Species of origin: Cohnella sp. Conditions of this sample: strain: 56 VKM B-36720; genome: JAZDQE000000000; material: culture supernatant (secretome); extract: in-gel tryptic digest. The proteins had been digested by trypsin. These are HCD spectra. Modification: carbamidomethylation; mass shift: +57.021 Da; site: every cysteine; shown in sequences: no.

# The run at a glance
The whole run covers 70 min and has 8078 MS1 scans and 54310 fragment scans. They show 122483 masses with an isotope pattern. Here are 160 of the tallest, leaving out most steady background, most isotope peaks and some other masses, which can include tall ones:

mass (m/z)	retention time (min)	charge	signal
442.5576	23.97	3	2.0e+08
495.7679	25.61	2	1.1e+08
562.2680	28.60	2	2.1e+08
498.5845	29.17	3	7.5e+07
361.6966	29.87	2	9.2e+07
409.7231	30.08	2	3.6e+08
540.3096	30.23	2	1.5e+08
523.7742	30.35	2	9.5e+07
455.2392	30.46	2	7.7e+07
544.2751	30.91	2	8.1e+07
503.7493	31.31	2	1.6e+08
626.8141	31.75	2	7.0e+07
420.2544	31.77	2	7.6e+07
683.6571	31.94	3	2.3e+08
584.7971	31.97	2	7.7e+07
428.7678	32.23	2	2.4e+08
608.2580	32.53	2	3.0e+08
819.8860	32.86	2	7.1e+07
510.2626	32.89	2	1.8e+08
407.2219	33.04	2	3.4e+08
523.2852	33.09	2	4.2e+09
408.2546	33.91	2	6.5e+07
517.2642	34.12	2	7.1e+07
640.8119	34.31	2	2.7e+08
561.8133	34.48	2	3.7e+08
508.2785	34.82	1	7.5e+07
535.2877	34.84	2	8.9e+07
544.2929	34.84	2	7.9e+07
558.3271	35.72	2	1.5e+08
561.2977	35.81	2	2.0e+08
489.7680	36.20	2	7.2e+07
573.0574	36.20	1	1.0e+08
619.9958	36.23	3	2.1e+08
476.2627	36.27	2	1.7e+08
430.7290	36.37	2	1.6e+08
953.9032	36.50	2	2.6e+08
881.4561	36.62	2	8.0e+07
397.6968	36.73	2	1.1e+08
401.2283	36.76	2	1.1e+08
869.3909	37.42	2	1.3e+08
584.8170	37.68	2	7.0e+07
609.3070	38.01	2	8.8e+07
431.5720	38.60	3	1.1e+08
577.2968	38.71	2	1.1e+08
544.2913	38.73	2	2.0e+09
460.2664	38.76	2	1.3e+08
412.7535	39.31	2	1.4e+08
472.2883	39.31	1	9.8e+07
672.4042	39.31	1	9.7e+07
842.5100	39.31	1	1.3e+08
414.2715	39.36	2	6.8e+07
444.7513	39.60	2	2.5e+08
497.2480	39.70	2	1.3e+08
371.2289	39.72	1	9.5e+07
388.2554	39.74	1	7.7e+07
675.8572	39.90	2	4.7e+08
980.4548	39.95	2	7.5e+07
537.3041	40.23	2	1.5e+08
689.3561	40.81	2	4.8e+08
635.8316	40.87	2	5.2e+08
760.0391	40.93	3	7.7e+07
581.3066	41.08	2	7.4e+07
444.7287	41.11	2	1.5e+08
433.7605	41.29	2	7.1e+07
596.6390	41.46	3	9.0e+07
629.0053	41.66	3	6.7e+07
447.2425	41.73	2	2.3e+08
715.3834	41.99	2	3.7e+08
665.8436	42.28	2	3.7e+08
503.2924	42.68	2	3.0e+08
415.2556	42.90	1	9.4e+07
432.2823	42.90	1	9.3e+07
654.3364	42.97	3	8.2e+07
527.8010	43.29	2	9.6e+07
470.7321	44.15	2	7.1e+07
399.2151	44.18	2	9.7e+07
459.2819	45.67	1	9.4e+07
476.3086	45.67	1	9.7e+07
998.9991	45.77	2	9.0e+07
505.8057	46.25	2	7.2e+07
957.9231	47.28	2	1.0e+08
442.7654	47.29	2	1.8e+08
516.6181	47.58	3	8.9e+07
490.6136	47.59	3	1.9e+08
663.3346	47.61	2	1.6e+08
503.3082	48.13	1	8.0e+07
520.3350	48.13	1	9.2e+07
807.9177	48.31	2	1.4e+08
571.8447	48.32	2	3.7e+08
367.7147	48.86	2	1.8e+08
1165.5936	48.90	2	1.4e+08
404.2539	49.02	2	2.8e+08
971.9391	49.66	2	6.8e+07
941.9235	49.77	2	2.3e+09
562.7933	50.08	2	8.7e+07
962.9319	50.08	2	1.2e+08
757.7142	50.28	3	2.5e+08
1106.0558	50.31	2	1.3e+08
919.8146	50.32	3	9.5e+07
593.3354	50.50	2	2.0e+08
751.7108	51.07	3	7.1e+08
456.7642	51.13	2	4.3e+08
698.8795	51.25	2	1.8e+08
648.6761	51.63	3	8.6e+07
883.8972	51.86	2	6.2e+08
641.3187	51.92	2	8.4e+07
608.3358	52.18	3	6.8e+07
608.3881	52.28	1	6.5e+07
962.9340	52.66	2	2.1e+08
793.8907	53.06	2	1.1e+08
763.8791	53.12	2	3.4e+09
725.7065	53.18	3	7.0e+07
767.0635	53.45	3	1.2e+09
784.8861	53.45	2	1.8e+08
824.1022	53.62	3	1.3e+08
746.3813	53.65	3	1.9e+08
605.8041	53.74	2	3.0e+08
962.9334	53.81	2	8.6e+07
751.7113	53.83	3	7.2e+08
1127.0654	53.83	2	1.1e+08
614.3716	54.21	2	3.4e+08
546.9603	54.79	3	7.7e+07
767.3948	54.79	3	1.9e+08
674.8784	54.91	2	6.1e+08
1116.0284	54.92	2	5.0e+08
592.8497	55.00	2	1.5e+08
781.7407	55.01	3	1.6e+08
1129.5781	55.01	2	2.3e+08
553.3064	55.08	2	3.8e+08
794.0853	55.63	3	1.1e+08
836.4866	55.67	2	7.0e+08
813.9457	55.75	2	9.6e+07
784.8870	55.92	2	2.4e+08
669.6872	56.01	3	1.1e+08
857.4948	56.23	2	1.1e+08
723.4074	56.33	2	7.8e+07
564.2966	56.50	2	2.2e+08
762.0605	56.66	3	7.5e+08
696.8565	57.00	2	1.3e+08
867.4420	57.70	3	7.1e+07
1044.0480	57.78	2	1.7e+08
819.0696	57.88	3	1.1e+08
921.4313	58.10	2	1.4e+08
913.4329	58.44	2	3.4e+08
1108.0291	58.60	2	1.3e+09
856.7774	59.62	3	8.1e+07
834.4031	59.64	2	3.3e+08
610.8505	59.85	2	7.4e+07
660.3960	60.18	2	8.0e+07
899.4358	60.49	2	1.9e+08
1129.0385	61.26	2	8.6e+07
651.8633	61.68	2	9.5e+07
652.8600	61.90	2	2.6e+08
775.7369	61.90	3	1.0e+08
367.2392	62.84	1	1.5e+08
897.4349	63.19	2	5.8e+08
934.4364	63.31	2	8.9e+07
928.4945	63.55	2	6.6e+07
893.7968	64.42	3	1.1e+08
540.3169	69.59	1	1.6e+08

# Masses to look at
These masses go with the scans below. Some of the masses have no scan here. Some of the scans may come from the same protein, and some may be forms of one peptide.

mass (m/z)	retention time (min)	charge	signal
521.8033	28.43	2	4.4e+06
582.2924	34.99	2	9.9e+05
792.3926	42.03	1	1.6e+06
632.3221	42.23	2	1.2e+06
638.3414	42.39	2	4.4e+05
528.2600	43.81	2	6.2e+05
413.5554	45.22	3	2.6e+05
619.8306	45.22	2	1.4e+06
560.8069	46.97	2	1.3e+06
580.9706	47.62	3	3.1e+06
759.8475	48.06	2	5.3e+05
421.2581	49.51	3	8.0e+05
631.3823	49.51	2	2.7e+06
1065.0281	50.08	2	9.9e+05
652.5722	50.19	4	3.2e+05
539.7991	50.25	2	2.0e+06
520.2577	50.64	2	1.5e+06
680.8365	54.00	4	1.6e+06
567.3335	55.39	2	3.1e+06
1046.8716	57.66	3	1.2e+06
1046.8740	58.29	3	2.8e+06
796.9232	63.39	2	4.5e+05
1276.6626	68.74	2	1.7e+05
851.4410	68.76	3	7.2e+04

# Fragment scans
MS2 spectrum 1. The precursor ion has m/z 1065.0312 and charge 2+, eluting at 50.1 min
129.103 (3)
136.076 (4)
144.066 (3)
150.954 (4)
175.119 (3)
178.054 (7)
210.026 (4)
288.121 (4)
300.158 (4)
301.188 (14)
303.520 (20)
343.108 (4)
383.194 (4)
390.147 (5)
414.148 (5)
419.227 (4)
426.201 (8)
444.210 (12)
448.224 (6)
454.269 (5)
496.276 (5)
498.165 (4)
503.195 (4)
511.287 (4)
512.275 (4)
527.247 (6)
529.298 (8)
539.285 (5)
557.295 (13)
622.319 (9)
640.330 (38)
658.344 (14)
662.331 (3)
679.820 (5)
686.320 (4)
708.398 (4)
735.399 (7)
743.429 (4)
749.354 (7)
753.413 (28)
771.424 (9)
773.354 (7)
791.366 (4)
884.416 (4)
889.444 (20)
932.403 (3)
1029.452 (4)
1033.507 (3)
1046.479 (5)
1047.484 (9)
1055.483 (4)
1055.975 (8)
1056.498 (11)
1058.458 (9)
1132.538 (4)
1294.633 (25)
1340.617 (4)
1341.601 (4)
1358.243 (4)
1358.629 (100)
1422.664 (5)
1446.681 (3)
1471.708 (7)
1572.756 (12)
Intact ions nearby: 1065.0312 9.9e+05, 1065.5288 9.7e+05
Ion assignments:
301.188: y3 +PGK
448.224: y4 +M(ox)
889.444: y9
1132.538: y11 +NE
1358.629: y13 +PE
679.820: y13^2
1471.708: y14 +I
1572.756: y15 +T
444.210: b5
557.295: b6 +I
658.344: b7 +T
771.424: b8 +I
129.103: y1-H2O
1294.633: y13-CH4SO
1340.617: y13-H2O
1341.601: y13-NH3
426.201: b5-H2O
539.285: b6-H2O
640.330: b7-H2O
753.413: b8-H2O
529.298: a6
743.429: a8
300.158: int. IGE
Best candidate: SGIGEITIPENEPGSSIM(ox)PGK (90%)

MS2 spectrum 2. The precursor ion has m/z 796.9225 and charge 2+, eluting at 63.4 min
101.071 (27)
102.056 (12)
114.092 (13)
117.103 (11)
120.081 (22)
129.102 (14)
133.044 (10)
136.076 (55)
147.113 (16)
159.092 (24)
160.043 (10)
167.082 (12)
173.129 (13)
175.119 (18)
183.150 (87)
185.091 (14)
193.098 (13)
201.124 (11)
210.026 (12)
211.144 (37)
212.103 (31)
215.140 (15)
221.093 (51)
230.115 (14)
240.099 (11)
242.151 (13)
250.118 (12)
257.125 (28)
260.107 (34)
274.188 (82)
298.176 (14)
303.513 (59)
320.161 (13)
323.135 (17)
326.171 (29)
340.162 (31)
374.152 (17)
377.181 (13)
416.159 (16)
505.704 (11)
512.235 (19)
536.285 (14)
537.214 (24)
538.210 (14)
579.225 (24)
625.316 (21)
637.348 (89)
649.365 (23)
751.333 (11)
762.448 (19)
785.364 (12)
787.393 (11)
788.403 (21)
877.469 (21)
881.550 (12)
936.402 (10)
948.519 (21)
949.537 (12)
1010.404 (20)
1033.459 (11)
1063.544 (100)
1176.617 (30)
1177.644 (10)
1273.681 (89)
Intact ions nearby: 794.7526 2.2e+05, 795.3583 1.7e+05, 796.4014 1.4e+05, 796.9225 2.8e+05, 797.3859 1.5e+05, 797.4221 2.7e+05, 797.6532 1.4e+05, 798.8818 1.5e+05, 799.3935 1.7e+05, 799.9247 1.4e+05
Ion assignments:
175.119: y1 +R
274.188: y2 +V
536.285: y4 +FD
649.365: y5 +I
762.448: y6 +L
877.469: y7 +D
948.519: y8 +A
1063.544: y9 +D
1176.617: y10 +I
1273.681: y11 +P
637.348: y11^2
221.093: b2 +YG
320.161: b3 +V
193.098: a2
788.403: parent-NH3^2
183.150: int. PI-CO
211.144: int. PI
326.171: int. PID
512.235: int. PIDAD
625.316: int. PIDADL
120.081: Imm-F
136.076: Imm-Y
Best candidate: YGVPIDADLIFDVR (99%)

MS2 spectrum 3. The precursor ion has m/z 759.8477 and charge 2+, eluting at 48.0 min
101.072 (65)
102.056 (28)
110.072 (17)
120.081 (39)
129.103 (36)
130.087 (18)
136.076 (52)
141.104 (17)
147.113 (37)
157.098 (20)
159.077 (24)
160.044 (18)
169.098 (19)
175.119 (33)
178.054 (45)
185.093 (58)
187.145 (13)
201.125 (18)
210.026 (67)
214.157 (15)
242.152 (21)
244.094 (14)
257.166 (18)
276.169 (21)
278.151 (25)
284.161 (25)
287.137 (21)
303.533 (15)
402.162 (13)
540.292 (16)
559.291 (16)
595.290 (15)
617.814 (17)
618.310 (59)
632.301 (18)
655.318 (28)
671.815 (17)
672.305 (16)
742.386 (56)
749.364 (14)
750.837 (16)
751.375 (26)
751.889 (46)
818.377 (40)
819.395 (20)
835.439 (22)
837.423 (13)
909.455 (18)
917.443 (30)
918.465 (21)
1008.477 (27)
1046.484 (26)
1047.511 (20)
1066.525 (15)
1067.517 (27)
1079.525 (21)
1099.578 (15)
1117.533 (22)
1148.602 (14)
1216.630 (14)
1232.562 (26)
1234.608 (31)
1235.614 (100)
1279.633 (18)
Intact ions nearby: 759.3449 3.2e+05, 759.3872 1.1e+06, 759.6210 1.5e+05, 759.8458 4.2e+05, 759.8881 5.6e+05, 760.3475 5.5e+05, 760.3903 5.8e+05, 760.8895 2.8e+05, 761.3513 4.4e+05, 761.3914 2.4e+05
Ion assignments:
147.113: y1 +K
278.151: y2 +M
540.292: y4 +YV
655.318: y5 +D
818.377: y6 +Y
917.443: y7 +V
1046.484: y8 +E
1117.533: y9 +A
1232.562: y10 +D
159.077: b2 +TG
287.137: b3 +Q
402.162: b4 +D
129.103: y1-H2O
130.087: y1-NH3
671.815: y11-H2O^2
672.305: y11-NH3^2
750.837: parent-H2O^2
101.072: Imm-Q
102.056: Imm-E
136.076: Imm-Y
Best candidate: TGQDAEVYDYVMK (99%)

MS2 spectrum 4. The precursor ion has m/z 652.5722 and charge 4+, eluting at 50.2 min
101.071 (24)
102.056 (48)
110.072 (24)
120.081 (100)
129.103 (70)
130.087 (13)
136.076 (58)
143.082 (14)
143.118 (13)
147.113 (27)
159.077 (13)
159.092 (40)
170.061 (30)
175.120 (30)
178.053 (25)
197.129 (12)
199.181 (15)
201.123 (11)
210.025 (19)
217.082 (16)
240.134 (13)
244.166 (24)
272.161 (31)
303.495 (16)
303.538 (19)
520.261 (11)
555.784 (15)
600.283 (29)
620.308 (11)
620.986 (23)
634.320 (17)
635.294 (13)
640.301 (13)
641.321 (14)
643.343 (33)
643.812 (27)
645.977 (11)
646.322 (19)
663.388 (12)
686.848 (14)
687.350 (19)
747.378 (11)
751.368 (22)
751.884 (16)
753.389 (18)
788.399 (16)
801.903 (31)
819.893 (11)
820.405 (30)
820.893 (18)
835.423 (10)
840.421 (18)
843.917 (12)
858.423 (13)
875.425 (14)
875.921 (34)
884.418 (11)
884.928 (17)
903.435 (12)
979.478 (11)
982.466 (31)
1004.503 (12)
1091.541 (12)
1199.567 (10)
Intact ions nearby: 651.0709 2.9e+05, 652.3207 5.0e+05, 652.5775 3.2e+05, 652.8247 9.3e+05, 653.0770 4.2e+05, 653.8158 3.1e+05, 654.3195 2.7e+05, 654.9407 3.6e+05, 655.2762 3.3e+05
Ion assignments:
147.113: y1 +K
244.166: y2 +P
982.466: y8
555.784: y9^2 +K
686.848: y11^2 +YV
751.368: y12^2 +E
801.903: y13^2 +T
875.425: y14^2 +F
159.077: b2 +TG
272.161: b3 +L
858.423: b8
129.103: y1-H2O
130.087: y1-NH3
840.421: b8-H2O
101.071: Imm-Q
102.056: Imm-E
110.072: Imm-H
120.081: Imm-F
136.076: Imm-Y
687.350: y11^2 iso1
Best candidate: TGLLTDEQFTEYVKPEDM(ox)IHPK (90%)

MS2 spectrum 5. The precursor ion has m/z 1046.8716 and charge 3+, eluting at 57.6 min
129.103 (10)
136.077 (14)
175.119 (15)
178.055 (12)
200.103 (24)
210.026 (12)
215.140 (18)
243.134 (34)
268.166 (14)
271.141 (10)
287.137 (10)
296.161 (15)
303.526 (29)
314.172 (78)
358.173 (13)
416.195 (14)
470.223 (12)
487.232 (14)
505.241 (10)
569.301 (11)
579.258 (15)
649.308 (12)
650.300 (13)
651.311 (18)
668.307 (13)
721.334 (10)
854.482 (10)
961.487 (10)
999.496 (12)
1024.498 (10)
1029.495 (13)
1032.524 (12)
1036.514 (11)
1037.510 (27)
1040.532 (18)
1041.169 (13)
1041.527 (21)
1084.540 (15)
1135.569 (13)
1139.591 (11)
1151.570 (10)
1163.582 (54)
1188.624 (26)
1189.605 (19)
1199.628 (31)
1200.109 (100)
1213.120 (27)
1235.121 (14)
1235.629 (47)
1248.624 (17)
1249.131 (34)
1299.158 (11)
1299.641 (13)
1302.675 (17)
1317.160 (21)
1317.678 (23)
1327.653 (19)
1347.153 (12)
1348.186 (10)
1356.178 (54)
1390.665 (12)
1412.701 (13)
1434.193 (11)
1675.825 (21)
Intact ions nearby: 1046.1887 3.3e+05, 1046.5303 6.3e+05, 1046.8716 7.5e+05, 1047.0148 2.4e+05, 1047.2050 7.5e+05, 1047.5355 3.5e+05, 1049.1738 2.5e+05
Ion assignments:
649.308: y7
961.487: y10 +QAL
1032.524: y11 +A
1188.624: y13 +GV
1675.825: y18
999.496: y21^2 +NAH
1084.540: y23^2 +GI
1163.582: y25^2 +GT
1213.120: y26^2 +V
1248.624: y27^2 +A
1299.158: y28^2 +T
1327.653: y29^2 +G
1356.178: y30^2 +G
1412.701: y31^2 +I
243.134: b2 +EL
314.172: b3 +A
129.103: y1-H2O
1347.153: y30-H2O^2
296.161: b3-H2O
215.140: a2
1040.532: parent-H2O^3
271.141: int. AQA
287.137: int. GGTA
1249.131: y27^2 iso1
Best candidate: ELAIGGTAVGTGINAHPAFGDGVAQALSEATGGK picked at isotope +1 (90%)

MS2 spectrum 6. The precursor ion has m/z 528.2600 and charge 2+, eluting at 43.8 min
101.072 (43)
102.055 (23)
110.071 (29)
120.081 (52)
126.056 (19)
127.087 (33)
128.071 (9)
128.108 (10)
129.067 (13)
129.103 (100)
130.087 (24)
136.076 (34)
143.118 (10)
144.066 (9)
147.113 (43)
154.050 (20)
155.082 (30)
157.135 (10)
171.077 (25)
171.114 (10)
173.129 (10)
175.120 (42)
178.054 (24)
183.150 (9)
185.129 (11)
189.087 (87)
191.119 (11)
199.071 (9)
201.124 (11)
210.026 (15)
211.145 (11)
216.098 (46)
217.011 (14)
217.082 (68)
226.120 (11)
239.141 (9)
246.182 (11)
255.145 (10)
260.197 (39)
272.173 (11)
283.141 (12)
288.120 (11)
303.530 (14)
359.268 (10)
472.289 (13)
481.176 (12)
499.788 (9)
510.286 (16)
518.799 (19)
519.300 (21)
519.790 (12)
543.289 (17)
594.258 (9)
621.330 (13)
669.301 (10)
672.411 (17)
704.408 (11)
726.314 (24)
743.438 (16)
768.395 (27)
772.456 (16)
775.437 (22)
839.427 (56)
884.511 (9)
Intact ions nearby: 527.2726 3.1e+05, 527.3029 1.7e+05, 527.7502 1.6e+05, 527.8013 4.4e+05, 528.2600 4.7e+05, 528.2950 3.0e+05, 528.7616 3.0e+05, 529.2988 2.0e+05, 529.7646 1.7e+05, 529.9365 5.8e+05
Ion assignments:
147.113: y1 +K
246.182: y2 +V
359.268: y3 +I
621.330: y5 +M(ox)D
768.395: y6 +F
839.427: y7 +A
217.082: b2 +SE
288.120: b3 +A
129.103: y1-H2O
130.087: y1-NH3
775.437: y7-CH4SO
199.071: b2-H2O
189.087: a2
481.176: int. AFM(ox)D
102.055: Imm-E
120.081: Imm-F
Best candidate: SEAFM(ox)DIVK (99%)

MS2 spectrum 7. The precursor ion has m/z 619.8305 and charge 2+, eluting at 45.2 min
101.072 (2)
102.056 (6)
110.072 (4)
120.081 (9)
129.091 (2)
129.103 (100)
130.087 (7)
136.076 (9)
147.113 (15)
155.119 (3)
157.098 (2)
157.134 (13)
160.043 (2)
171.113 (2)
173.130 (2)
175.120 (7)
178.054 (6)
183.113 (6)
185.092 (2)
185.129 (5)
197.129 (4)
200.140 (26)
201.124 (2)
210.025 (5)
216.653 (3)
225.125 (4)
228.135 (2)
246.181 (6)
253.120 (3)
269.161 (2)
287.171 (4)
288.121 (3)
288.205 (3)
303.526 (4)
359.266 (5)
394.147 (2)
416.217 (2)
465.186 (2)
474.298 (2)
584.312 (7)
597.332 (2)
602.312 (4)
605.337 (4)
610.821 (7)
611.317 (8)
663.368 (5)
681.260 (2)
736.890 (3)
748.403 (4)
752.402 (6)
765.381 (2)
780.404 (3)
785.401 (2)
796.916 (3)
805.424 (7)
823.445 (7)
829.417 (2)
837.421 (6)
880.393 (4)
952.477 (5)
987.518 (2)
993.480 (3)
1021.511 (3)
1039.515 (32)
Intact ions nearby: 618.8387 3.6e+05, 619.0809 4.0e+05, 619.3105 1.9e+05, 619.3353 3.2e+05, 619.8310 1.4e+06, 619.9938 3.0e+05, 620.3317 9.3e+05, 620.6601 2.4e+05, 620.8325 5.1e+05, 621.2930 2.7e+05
Against scan 6, this peptide measures about 183.14 Da heavier. The peaks in common include that scan's y1, y2 and y3.
Ion assignments:
147.113: y1 +K
246.181: y2 +V
359.266: y3 +I
474.298: y4 +D
605.337: y5 +M
752.402: y6 +F
823.445: y7 +A
952.477: y8 +E
1039.515: y9 +S
584.312: y10^2 +K
200.140: b2 +AK
287.171: b3 +S
416.217: b4 +E
880.393: b8
993.480: b9 +I
129.103: y1-H2O
130.087: y1-NH3
805.424: y7-H2O
1021.511: y9-H2O
183.113: b2-NH3
269.161: b3-H2O
610.821: parent-H2O^2
611.317: parent-NH3^2
288.121: int. SEA
394.147: int. FMD
102.056: Imm-E
120.081: Imm-F
Best candidate: AKSEAFMDIVK (99%)

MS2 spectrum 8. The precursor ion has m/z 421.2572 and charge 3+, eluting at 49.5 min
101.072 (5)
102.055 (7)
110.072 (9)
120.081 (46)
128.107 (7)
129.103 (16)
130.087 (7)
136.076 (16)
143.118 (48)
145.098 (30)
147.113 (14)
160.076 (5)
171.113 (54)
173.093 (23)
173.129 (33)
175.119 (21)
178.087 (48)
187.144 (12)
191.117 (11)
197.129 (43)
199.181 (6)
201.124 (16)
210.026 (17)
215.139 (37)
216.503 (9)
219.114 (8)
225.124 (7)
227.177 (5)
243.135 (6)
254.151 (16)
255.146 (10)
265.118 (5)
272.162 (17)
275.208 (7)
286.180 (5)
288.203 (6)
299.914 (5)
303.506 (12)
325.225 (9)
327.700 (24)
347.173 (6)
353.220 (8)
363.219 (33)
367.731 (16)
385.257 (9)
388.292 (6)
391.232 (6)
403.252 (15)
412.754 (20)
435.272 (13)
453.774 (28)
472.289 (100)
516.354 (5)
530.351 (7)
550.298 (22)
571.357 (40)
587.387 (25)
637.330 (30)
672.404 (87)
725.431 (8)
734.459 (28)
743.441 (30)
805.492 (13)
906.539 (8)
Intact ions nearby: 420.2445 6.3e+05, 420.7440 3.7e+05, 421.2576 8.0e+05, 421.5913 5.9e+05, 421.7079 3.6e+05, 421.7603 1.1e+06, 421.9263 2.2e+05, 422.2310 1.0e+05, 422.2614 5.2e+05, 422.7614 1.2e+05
Ion assignments:
147.113: y1 +K
275.208: y2 +K
388.292: y3 +L
516.354: y4 +Q
587.387: y5 +A
734.459: y6 +F
367.731: y6^2
805.492: y7 +A
403.252: y7^2
906.539: y8 +T
453.774: y8^2
243.135: b2 +EL
129.103: y1-H2O
130.087: y1-NH3
225.124: b2-H2O
102.055: a1
215.139: a2
347.173: int. FAQ
101.072: Imm-Q
120.081: Imm-F
Best candidate: ELITAFAQLKK (99%)

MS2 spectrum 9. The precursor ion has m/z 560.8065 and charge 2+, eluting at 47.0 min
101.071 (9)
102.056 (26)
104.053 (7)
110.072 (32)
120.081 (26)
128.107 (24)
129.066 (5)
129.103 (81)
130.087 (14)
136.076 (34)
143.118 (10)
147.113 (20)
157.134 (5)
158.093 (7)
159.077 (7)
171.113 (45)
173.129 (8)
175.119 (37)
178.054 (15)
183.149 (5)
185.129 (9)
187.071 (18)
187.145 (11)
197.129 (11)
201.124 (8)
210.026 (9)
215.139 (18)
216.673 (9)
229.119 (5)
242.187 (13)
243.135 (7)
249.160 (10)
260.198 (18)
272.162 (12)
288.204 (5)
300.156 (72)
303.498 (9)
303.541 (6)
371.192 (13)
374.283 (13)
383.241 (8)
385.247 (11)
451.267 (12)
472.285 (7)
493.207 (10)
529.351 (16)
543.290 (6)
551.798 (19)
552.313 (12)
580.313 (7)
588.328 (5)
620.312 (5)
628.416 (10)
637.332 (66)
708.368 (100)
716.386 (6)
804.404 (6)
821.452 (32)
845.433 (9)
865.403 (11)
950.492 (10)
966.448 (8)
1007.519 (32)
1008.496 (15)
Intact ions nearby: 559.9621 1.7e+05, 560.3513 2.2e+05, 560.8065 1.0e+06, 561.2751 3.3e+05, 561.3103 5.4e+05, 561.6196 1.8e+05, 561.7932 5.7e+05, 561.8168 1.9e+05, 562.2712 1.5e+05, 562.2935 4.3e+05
Ion assignments:
175.119: y1 +R
637.332: y5
708.368: y6 +A
821.452: y7 +L
229.119: b2 +(ac)-SV
300.156: b3 +A
158.093: y1-NH3
102.056: a1
201.124: a2
272.162: a3
551.798: parent-H2O^2
136.076: Imm-Y
Best candidate: (ac)-SVALAEYLGR (85%)

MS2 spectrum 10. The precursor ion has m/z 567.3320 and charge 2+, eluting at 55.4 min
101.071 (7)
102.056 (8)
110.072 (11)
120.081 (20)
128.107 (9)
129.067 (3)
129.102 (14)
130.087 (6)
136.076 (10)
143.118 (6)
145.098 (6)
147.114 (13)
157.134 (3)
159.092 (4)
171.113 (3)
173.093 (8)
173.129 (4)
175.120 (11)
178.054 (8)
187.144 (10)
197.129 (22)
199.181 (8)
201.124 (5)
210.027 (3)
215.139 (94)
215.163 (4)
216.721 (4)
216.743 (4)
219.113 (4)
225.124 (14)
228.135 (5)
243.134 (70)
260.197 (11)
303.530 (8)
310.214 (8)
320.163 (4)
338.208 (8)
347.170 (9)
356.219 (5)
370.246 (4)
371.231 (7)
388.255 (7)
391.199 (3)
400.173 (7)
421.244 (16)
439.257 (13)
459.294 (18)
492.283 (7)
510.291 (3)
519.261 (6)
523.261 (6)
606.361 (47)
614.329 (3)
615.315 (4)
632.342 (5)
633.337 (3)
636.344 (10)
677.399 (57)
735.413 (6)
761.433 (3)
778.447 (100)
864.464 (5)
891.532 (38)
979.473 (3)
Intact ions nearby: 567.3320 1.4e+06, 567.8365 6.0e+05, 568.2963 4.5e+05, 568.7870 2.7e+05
Compared with scan 8, this peptide measures about 128.10 Da lighter. Shared peaks include that scan's b2 and y1. Moved by the same mass: that scan's y3 to 260.197 (y2 here), y4 to 388.255 (y3 here), y5 to 459.294 (y4 here), y6 to 606.361 (y5 here), y7 to 677.399 (y6 here).
Ion assignments:
147.114: y1 +K
260.197: y2 +L
388.255: y3 +Q
459.294: y4 +A
606.361: y5 +F
677.399: y6 +A
778.447: y7 +T
891.532: y8 +I
243.134: b2 +EL
356.219: b3 +I
129.102: y1-H2O
130.087: y1-NH3
370.246: y3-H2O
371.231: y3-NH3
225.124: b2-H2O
338.208: b3-H2O
439.257: b4-H2O
510.291: b5-H2O
102.056: a1
215.139: a2
145.098: int. TA-CO
173.093: int. TA
219.113: int. AF
320.163: int. TAF
347.170: int. FAQ
391.199: int. TAFA
101.071: Imm-Q
120.081: Imm-F
Best candidate: ELITAFAQLK (99%)

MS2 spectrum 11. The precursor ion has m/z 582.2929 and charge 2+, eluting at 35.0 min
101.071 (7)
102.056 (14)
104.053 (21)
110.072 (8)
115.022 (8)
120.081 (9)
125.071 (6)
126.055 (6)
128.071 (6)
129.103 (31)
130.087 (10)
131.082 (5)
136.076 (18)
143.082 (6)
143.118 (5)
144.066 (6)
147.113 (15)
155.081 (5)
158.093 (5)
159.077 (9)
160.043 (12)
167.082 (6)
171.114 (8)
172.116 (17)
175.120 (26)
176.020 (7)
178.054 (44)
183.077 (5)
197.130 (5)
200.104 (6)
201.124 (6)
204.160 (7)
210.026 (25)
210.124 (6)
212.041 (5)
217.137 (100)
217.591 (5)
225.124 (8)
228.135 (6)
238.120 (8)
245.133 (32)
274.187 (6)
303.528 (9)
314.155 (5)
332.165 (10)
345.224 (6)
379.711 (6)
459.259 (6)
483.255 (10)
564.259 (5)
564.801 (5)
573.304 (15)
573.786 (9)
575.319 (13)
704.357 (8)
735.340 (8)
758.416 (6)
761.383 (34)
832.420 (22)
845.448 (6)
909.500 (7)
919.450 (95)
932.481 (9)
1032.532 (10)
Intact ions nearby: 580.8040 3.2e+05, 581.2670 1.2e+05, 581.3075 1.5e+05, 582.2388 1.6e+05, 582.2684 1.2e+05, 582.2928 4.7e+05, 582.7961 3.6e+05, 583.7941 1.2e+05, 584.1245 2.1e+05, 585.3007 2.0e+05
Ion assignments:
175.120: y1 +R
274.187: y2 +V
345.224: y3 +A
575.319: y5 +TE
704.357: y6 +E
761.383: y7 +G
832.420: y8 +A
919.450: y9 +S
1032.532: y10 +L
245.133: b2 +ML
332.165: b3 +S
158.093: y1-NH3
314.155: b3-H2O
217.137: a2
573.786: parent-NH3^2
131.082: int. SA-CO
143.118: int. AV-CO
159.077: int. SA
171.114: int. AV
201.124: int. LS
102.056: Imm-E
104.053: Imm-M
Best candidate: MLSAGETEAVR (99%)

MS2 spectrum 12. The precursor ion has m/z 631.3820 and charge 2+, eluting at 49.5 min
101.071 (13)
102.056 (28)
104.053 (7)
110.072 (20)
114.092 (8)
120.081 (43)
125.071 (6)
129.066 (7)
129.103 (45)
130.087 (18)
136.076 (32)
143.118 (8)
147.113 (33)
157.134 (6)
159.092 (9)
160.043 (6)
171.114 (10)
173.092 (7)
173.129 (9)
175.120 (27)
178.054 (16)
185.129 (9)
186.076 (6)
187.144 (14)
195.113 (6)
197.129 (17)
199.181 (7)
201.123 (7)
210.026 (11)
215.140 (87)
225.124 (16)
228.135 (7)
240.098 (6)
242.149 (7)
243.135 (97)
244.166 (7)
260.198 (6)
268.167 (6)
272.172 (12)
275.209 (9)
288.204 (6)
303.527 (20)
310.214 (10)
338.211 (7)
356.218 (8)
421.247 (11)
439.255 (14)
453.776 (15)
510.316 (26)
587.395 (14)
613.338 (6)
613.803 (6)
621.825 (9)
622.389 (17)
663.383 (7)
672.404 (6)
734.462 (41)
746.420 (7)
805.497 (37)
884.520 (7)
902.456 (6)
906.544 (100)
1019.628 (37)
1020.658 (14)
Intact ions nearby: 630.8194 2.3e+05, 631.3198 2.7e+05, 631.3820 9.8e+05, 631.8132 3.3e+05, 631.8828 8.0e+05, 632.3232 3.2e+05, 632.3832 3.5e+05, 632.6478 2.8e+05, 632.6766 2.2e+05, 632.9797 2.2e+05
Same neutral mass as scan 8, at another charge and at about the same time. Recurring here: scan 8's b2, y1, y2, y5, y6, y7, y8 and y8^2.
Ion assignments:
147.113: y1 +K
275.209: y2 +K
587.395: y5 +AQL
734.462: y6 +F
805.497: y7 +A
906.544: y8 +T
453.776: y8^2
1019.628: y9 +I
510.316: y9^2
243.135: b2 +EL
356.218: b3 +I
746.420: b7
129.103: y1-H2O
130.087: y1-NH3
225.124: b2-H2O
338.211: b3-H2O
439.255: b4-H2O
102.056: a1
215.140: a2
173.092: int. TA
242.149: int. QL
101.071: Imm-Q
120.081: Imm-F
Best candidate: ELITAFAQLKK (99%)

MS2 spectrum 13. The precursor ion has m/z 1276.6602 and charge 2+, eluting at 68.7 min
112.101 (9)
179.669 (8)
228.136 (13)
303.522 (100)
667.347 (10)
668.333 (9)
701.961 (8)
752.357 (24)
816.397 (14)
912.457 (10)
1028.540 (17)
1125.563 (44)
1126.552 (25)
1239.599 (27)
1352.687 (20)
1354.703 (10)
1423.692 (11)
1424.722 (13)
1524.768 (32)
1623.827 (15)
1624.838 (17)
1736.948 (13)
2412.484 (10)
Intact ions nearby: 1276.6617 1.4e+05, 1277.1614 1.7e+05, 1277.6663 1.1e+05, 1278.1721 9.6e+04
Ion assignments:
752.357: y7
1125.563: y10 +PYI
1239.599: y11 +N
1352.687: y12 +L
1524.768: y14 +TA
1623.827: y15 +V
1736.948: y16 +L
228.136: b2 +NL
816.397: b7
1028.540: b9 +LV
667.347: b6-H2O
668.333: b6-NH3
912.457: b8-NH3
1624.838: y15 iso1
Best candidate: NLEQSLMLVTALNPYIGYENAAK (90%)

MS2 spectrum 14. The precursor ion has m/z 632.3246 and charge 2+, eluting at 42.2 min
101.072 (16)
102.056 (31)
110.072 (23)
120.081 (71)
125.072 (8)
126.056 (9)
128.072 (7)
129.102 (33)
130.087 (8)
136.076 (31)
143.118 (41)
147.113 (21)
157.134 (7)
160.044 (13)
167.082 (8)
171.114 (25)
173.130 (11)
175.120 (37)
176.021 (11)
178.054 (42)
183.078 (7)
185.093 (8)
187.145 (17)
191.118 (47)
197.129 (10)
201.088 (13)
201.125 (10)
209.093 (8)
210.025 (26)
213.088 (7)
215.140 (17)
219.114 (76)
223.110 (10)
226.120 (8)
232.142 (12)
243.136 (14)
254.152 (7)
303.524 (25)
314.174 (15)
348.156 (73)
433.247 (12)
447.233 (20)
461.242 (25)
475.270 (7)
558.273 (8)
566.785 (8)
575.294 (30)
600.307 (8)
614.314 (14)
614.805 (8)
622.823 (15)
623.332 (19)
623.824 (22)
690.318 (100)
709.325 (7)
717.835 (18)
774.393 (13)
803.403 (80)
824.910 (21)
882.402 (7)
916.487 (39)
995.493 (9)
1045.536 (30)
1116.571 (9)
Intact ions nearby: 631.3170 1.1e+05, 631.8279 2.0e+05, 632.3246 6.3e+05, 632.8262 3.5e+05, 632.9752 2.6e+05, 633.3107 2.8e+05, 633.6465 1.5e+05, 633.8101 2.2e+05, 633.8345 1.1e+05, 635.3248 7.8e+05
Ion assignments:
175.120: y1 +R
232.142: y2 +G
447.233: y4 +SQ
575.294: y5 +Q
690.318: y6 +D
803.403: y7 +I
916.487: y8 +L
1045.536: y9 +E
1116.571: y10 +A
219.114: b2 +FA
348.156: b3 +E
461.242: b4 +L
191.118: a2
433.247: a4
183.078: int. AE-H2O
201.088: int. AE
215.140: int. EL-CO
243.136: int. EL
314.174: int. AEL
101.072: Imm-Q
102.056: Imm-E
120.081: Imm-F
Best candidate: FAELIDQSQGR (99%)

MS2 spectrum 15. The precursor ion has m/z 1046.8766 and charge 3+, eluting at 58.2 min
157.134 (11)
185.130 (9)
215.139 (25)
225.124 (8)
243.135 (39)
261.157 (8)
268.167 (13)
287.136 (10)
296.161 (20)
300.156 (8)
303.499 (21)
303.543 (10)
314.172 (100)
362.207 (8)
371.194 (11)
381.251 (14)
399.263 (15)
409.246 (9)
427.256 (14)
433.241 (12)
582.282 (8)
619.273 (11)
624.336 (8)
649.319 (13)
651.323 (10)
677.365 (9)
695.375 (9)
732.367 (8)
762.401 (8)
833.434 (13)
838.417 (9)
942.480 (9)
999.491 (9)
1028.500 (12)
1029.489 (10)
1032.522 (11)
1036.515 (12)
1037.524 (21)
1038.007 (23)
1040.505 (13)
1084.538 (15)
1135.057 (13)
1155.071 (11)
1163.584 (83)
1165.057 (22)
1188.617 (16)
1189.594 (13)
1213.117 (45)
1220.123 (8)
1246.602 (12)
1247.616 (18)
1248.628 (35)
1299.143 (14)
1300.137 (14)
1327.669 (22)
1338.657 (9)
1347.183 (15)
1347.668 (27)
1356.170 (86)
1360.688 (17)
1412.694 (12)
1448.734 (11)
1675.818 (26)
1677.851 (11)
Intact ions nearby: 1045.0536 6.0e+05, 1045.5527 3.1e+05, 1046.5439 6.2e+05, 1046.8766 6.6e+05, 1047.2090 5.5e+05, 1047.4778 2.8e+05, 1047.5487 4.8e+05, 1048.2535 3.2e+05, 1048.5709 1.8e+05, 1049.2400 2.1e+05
Ion assignments:
261.157: y3 +GGK
362.207: y4 +T
433.241: y5 +A
649.319: y7 +SE
762.401: y8 +L
833.434: y9 +A
1032.522: y11 +AQ
1188.617: y13 +GV
1360.688: y15 +GD
1675.818: y18 +PAF
838.417: y18^2
942.480: y20^2 +AH
999.491: y21^2 +N
1084.538: y23^2 +GI
1135.057: y24^2 +T
1163.584: y25^2 +G
1213.117: y26^2 +V
1248.628: y27^2 +A
1299.143: y28^2 +T
1327.669: y29^2 +G
1356.170: y30^2 +G
1412.694: y31^2 +I
243.135: b2 +EL
314.172: b3 +A
427.256: b4 +I
1155.071: y25-NH3^2
1347.183: y30-H2O^2
1347.668: y30-NH3^2
225.124: b2-H2O
296.161: b3-H2O
409.246: b4-H2O
624.336: b7-H2O
695.375: b8-H2O
215.139: a2
399.263: a4
157.134: int. LA-CO
185.130: int. LA
287.136: int. GGTA
Best candidate: ELAIGGTAVGTGINAHPAFGDGVAQALSEATGGK picked at isotope +1 (99%)

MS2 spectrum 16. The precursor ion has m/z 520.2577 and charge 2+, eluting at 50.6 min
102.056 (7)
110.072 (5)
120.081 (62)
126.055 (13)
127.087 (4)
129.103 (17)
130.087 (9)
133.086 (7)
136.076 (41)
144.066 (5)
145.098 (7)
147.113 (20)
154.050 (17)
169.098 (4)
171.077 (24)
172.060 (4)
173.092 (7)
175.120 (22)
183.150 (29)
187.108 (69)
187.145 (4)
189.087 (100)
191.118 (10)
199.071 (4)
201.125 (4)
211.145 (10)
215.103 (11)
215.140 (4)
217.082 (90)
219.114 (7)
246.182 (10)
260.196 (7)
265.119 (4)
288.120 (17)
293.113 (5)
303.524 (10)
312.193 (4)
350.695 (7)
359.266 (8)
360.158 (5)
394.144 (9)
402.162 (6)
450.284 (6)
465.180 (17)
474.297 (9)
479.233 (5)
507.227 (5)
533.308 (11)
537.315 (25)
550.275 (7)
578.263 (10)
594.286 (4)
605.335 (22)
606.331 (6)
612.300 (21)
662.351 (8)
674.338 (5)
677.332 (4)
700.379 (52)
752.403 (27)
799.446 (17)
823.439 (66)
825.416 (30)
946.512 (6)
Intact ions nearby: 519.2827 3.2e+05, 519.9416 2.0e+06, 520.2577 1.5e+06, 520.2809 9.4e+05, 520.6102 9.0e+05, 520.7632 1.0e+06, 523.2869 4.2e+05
Compared with scan 6, this peptide measures about 16.00 Da lighter. Recurring here: that scan's b2, b3, y1, y2 and y3. Moved by the same mass: scan 6's y5 to 605.335, y6 to 752.403, y7 to 823.439.
Ion assignments:
147.113: y1 +K
246.182: y2 +V
359.266: y3 +I
474.297: y4 +D
605.335: y5 +M
752.403: y6 +F
823.439: y7 +A
217.082: b2 +SE
288.120: b3 +A
129.103: y1-H2O
130.087: y1-NH3
199.071: b2-H2O
189.087: a2
191.118: int. AF-CO
219.114: int. AF
360.158: int. MDI
394.144: int. FMD
465.180: int. AFMD
507.227: int. FMDI
102.056: Imm-E
120.081: Imm-F
Best candidate: SEAFMDIVK (90%)

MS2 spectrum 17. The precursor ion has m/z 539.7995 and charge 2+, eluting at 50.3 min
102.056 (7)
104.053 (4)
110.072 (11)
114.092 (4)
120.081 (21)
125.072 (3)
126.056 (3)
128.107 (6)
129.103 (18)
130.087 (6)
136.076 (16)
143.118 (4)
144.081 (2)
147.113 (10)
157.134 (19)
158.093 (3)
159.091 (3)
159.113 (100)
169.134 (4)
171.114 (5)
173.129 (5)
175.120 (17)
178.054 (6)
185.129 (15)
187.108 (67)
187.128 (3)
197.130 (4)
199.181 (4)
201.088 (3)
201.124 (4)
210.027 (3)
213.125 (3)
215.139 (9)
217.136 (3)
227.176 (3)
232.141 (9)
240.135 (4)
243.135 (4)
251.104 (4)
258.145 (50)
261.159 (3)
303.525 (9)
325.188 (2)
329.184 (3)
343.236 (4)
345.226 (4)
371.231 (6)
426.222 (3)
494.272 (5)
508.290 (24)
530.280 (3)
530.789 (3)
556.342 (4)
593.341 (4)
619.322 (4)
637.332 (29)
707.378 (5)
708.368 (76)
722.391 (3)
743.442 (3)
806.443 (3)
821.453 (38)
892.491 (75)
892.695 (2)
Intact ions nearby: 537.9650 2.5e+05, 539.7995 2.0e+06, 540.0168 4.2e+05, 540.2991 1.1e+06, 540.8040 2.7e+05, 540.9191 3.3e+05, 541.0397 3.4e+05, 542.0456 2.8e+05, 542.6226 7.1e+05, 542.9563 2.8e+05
Compared with scan 9, the neutral mass is about 42.01 Da lighter. Shared peaks include that scan's y1, y5, y6 and y7. Moved by the same mass: that scan's b2 to 187.108, b3 to 258.145.
Ion assignments:
175.120: y1 +R
232.141: y2 +G
345.226: y3 +L
508.290: y4 +Y
637.332: y5 +E
708.368: y6 +A
821.453: y7 +L
892.491: y8 +A
187.108: b2 +SV
258.145: b3 +A
371.231: b4 +L
158.093: y1-NH3
619.322: y5-H2O
240.135: b3-H2O
159.113: a2
343.236: a4
530.789: parent-H2O^2
143.118: int. VA-CO
157.134: int. AL-CO
171.114: int. VA
185.129: int. AL
201.088: int. AE
102.056: Imm-E
136.076: Imm-Y
Best candidate: SVALAEYLGR (99%)

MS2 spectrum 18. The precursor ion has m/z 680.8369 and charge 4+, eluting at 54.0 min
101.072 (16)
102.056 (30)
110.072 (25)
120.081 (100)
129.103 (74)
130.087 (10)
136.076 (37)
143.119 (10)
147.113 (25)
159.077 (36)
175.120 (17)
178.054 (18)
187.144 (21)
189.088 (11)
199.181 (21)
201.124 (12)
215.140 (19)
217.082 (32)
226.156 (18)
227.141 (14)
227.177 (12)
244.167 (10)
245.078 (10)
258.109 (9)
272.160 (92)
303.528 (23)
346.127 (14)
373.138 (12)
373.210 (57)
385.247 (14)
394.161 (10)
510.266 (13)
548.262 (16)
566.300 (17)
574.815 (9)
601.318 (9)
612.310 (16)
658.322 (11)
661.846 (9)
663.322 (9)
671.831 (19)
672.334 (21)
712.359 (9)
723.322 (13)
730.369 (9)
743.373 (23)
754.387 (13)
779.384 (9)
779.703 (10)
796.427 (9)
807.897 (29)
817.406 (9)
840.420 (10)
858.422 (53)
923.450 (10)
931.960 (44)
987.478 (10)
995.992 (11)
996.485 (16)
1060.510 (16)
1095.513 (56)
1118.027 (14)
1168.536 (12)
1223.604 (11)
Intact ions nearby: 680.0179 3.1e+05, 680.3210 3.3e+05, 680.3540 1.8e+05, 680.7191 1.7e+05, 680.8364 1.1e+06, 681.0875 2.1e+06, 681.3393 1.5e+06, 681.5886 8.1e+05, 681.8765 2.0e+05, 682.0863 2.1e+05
Compared with scan 4, this peptide measures about 113.06 Da heavier. Shared peaks include that scan's b2, b3 and b8. Moved by the same mass, divided by the ion's charge: scan 4's y8 to 1095.513 (y9 here), y9^2 to 612.310 (y10^2 here), y11^2 to 743.373 (y12^2 here), y12^2 to 807.897 (y13^2 here), y14^2 to 931.960 (y15^2 here).
Ion assignments:
373.210: y3 +PKE
510.266: y4 +H
754.387: y6 +MI
1095.513: y9 +PED
548.262: y9^2
1223.604: y10 +K
612.310: y10^2
661.846: y11^2 +V
743.373: y12^2 +Y
807.897: y13^2 +E
931.960: y15^2 +FT
995.992: y16^2 +Q
1060.510: y17^2 +E
1118.027: y18^2 +D
1168.536: y19^2 +T
159.077: b2 +TG
272.160: b3 +L
385.247: b4 +L
601.318: b6 +TD
730.369: b7 +E
858.422: b8 +Q
923.450: y15-NH3^2
712.359: b7-H2O
840.420: b8-H2O
987.478: b9-H2O
244.167: a3
187.144: int. LT-CO
189.088: int. TD-CO
199.181: int. LL-CO
215.140: int. LT
217.082: int. TD
226.156: int. KP
227.177: int. LL
245.078: int. DE
258.109: int. EQ
346.127: int. TDE
373.138: int. DEQ
394.161: int. TEY
101.072: Imm-Q
102.056: Imm-E
110.072: Imm-H
120.081: Imm-F
136.076: Imm-Y
Best candidate: TGLLTDEQFTEYVKPEDMIHPKE (99%)

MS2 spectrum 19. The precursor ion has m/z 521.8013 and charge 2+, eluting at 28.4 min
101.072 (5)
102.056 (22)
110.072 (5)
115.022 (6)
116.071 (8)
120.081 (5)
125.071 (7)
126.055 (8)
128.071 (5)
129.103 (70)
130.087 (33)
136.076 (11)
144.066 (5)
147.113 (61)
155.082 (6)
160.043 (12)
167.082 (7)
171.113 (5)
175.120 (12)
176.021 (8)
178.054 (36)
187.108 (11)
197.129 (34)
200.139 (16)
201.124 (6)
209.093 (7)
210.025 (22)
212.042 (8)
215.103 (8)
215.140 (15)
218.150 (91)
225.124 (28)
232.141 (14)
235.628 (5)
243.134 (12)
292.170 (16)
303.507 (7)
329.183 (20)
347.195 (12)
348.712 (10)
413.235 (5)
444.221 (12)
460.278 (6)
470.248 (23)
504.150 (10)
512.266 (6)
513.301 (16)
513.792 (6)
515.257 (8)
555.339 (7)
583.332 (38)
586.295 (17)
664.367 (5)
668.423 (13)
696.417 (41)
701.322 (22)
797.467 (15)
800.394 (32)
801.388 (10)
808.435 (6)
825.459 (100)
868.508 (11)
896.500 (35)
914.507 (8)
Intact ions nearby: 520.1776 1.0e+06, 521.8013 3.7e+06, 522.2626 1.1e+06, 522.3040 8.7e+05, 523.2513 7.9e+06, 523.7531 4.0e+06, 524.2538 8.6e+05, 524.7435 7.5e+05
Ion assignments:
147.113: y1 +K
218.150: y2 +A
347.195: y3 +E
460.278: y4 +L
470.248: b4
235.628: b4^2
583.332: b5 +L
292.170: b5^2
696.417: b6 +L
348.712: b6^2
825.459: b7 +E
413.235: b7^2
896.500: b8 +A
129.103: y1-H2O
130.087: y1-NH3
200.139: y2-H2O
201.124: y2-NH3
329.183: y3-H2O
808.435: b7-NH3
555.339: a5
668.423: a6
797.467: a7
868.508: a8
215.140: int. LE-CO
225.124: int. LE-H2O
243.134: int. LE
101.072: Imm-Q
102.056: Imm-E
Best candidate: RANQLLEAK (70%)

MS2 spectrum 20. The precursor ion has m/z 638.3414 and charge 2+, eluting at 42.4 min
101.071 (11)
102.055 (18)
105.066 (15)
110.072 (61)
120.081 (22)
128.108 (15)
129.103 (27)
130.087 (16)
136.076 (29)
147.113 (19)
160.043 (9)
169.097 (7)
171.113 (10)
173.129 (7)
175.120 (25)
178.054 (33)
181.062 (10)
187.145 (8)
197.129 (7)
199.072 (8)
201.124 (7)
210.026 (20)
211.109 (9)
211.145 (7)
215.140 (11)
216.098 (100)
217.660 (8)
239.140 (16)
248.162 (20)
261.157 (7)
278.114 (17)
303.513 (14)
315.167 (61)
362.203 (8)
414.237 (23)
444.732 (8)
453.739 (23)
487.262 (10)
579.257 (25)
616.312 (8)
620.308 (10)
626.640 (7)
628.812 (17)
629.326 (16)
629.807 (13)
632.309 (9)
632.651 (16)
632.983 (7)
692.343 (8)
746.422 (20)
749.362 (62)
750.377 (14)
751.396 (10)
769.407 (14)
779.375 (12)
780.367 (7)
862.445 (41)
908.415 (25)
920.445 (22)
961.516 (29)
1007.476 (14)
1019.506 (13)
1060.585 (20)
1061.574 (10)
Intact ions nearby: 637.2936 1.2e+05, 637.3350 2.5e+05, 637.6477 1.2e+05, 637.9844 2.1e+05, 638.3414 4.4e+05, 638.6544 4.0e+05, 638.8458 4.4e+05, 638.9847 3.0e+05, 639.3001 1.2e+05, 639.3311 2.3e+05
Ion assignments:
147.113: y1 +K
261.157: y3 +GG
362.203: y4 +T
579.257: y6 +GC
692.343: y7 +I
749.362: y8 +G
862.445: y9 +I
961.516: y10 +V
1060.585: y11 +V
216.098: b2 +SQ
315.167: b3 +V
414.237: b4 +V
129.103: y1-H2O
130.087: y1-NH3
199.072: b2-NH3
101.071: Imm-Q
Best candidate: SQVVIGIGCTGGK (99%)

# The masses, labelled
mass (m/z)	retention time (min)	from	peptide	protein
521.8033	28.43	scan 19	RANQLLEAK (uncertain)	fumC, if the peptide is right
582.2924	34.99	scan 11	MLSAGETEAVR	rapZ
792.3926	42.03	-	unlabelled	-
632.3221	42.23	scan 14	FAELIDQSQGR	rapZ
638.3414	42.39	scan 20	SQVVIGIGCTGGK	rapZ
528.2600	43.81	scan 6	SEAFM(ox)DIVK	fumC
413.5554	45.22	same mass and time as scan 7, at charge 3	AKSEAFMDIVK	fumC
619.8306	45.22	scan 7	AKSEAFMDIVK	fumC
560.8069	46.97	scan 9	(ac)-SVALAEYLGR	rapZ
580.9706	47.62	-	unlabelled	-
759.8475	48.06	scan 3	TGQDAEVYDYVMK	rapZ
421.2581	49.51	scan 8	ELITAFAQLKK	fumC
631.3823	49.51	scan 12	ELITAFAQLKK	fumC
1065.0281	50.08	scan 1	SGIGEITIPENEPGSSIM(ox)PGK	fumC
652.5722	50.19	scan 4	TGLLTDEQFTEYVKPEDM(ox)IHPK	fumC
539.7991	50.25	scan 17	SVALAEYLGR	rapZ
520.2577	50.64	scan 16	SEAFMDIVK	fumC
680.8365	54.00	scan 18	TGLLTDEQFTEYVKPEDMIHPKE	fumC
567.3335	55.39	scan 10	ELITAFAQLK	fumC
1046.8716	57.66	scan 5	ELAIGGTAVGTGINAHPAFGDGVAQALSEATGGK picked at isotope +1	fumC
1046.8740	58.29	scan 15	ELAIGGTAVGTGINAHPAFGDGVAQALSEATGGK picked at isotope +1	fumC
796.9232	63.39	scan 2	YGVPIDADLIFDVR	rapZ
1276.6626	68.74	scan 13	NLEQSLMLVTALNPYIGYENAAK	fumC
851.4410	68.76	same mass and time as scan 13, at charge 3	NLEQSLMLVTALNPYIGYENAAK	fumC

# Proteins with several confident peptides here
- Scans 1, 4, 5, 6, 7, 8, 10, 12, 13, 15, 16 and 18: 9 peptides of Fumarate hydratase class II (fumC, A0ABT6TTG7, Cohnella hashimotonis). These scans cover residues 42-52, 171-181, 222-255, 303-323, 400-422 and 441-463 of its 463 residues. Scan 19 may belong here too.
- Scans 2, 3, 9, 11, 14, 17 and 20: 6 peptides of RNase adapter RapZ (rapZ, A0ABT6TPN3, Cohnella hashimotonis). These scans cover residues 50-60, 184-197, 212-224, 252-264 and 267-287 of its 299 residues.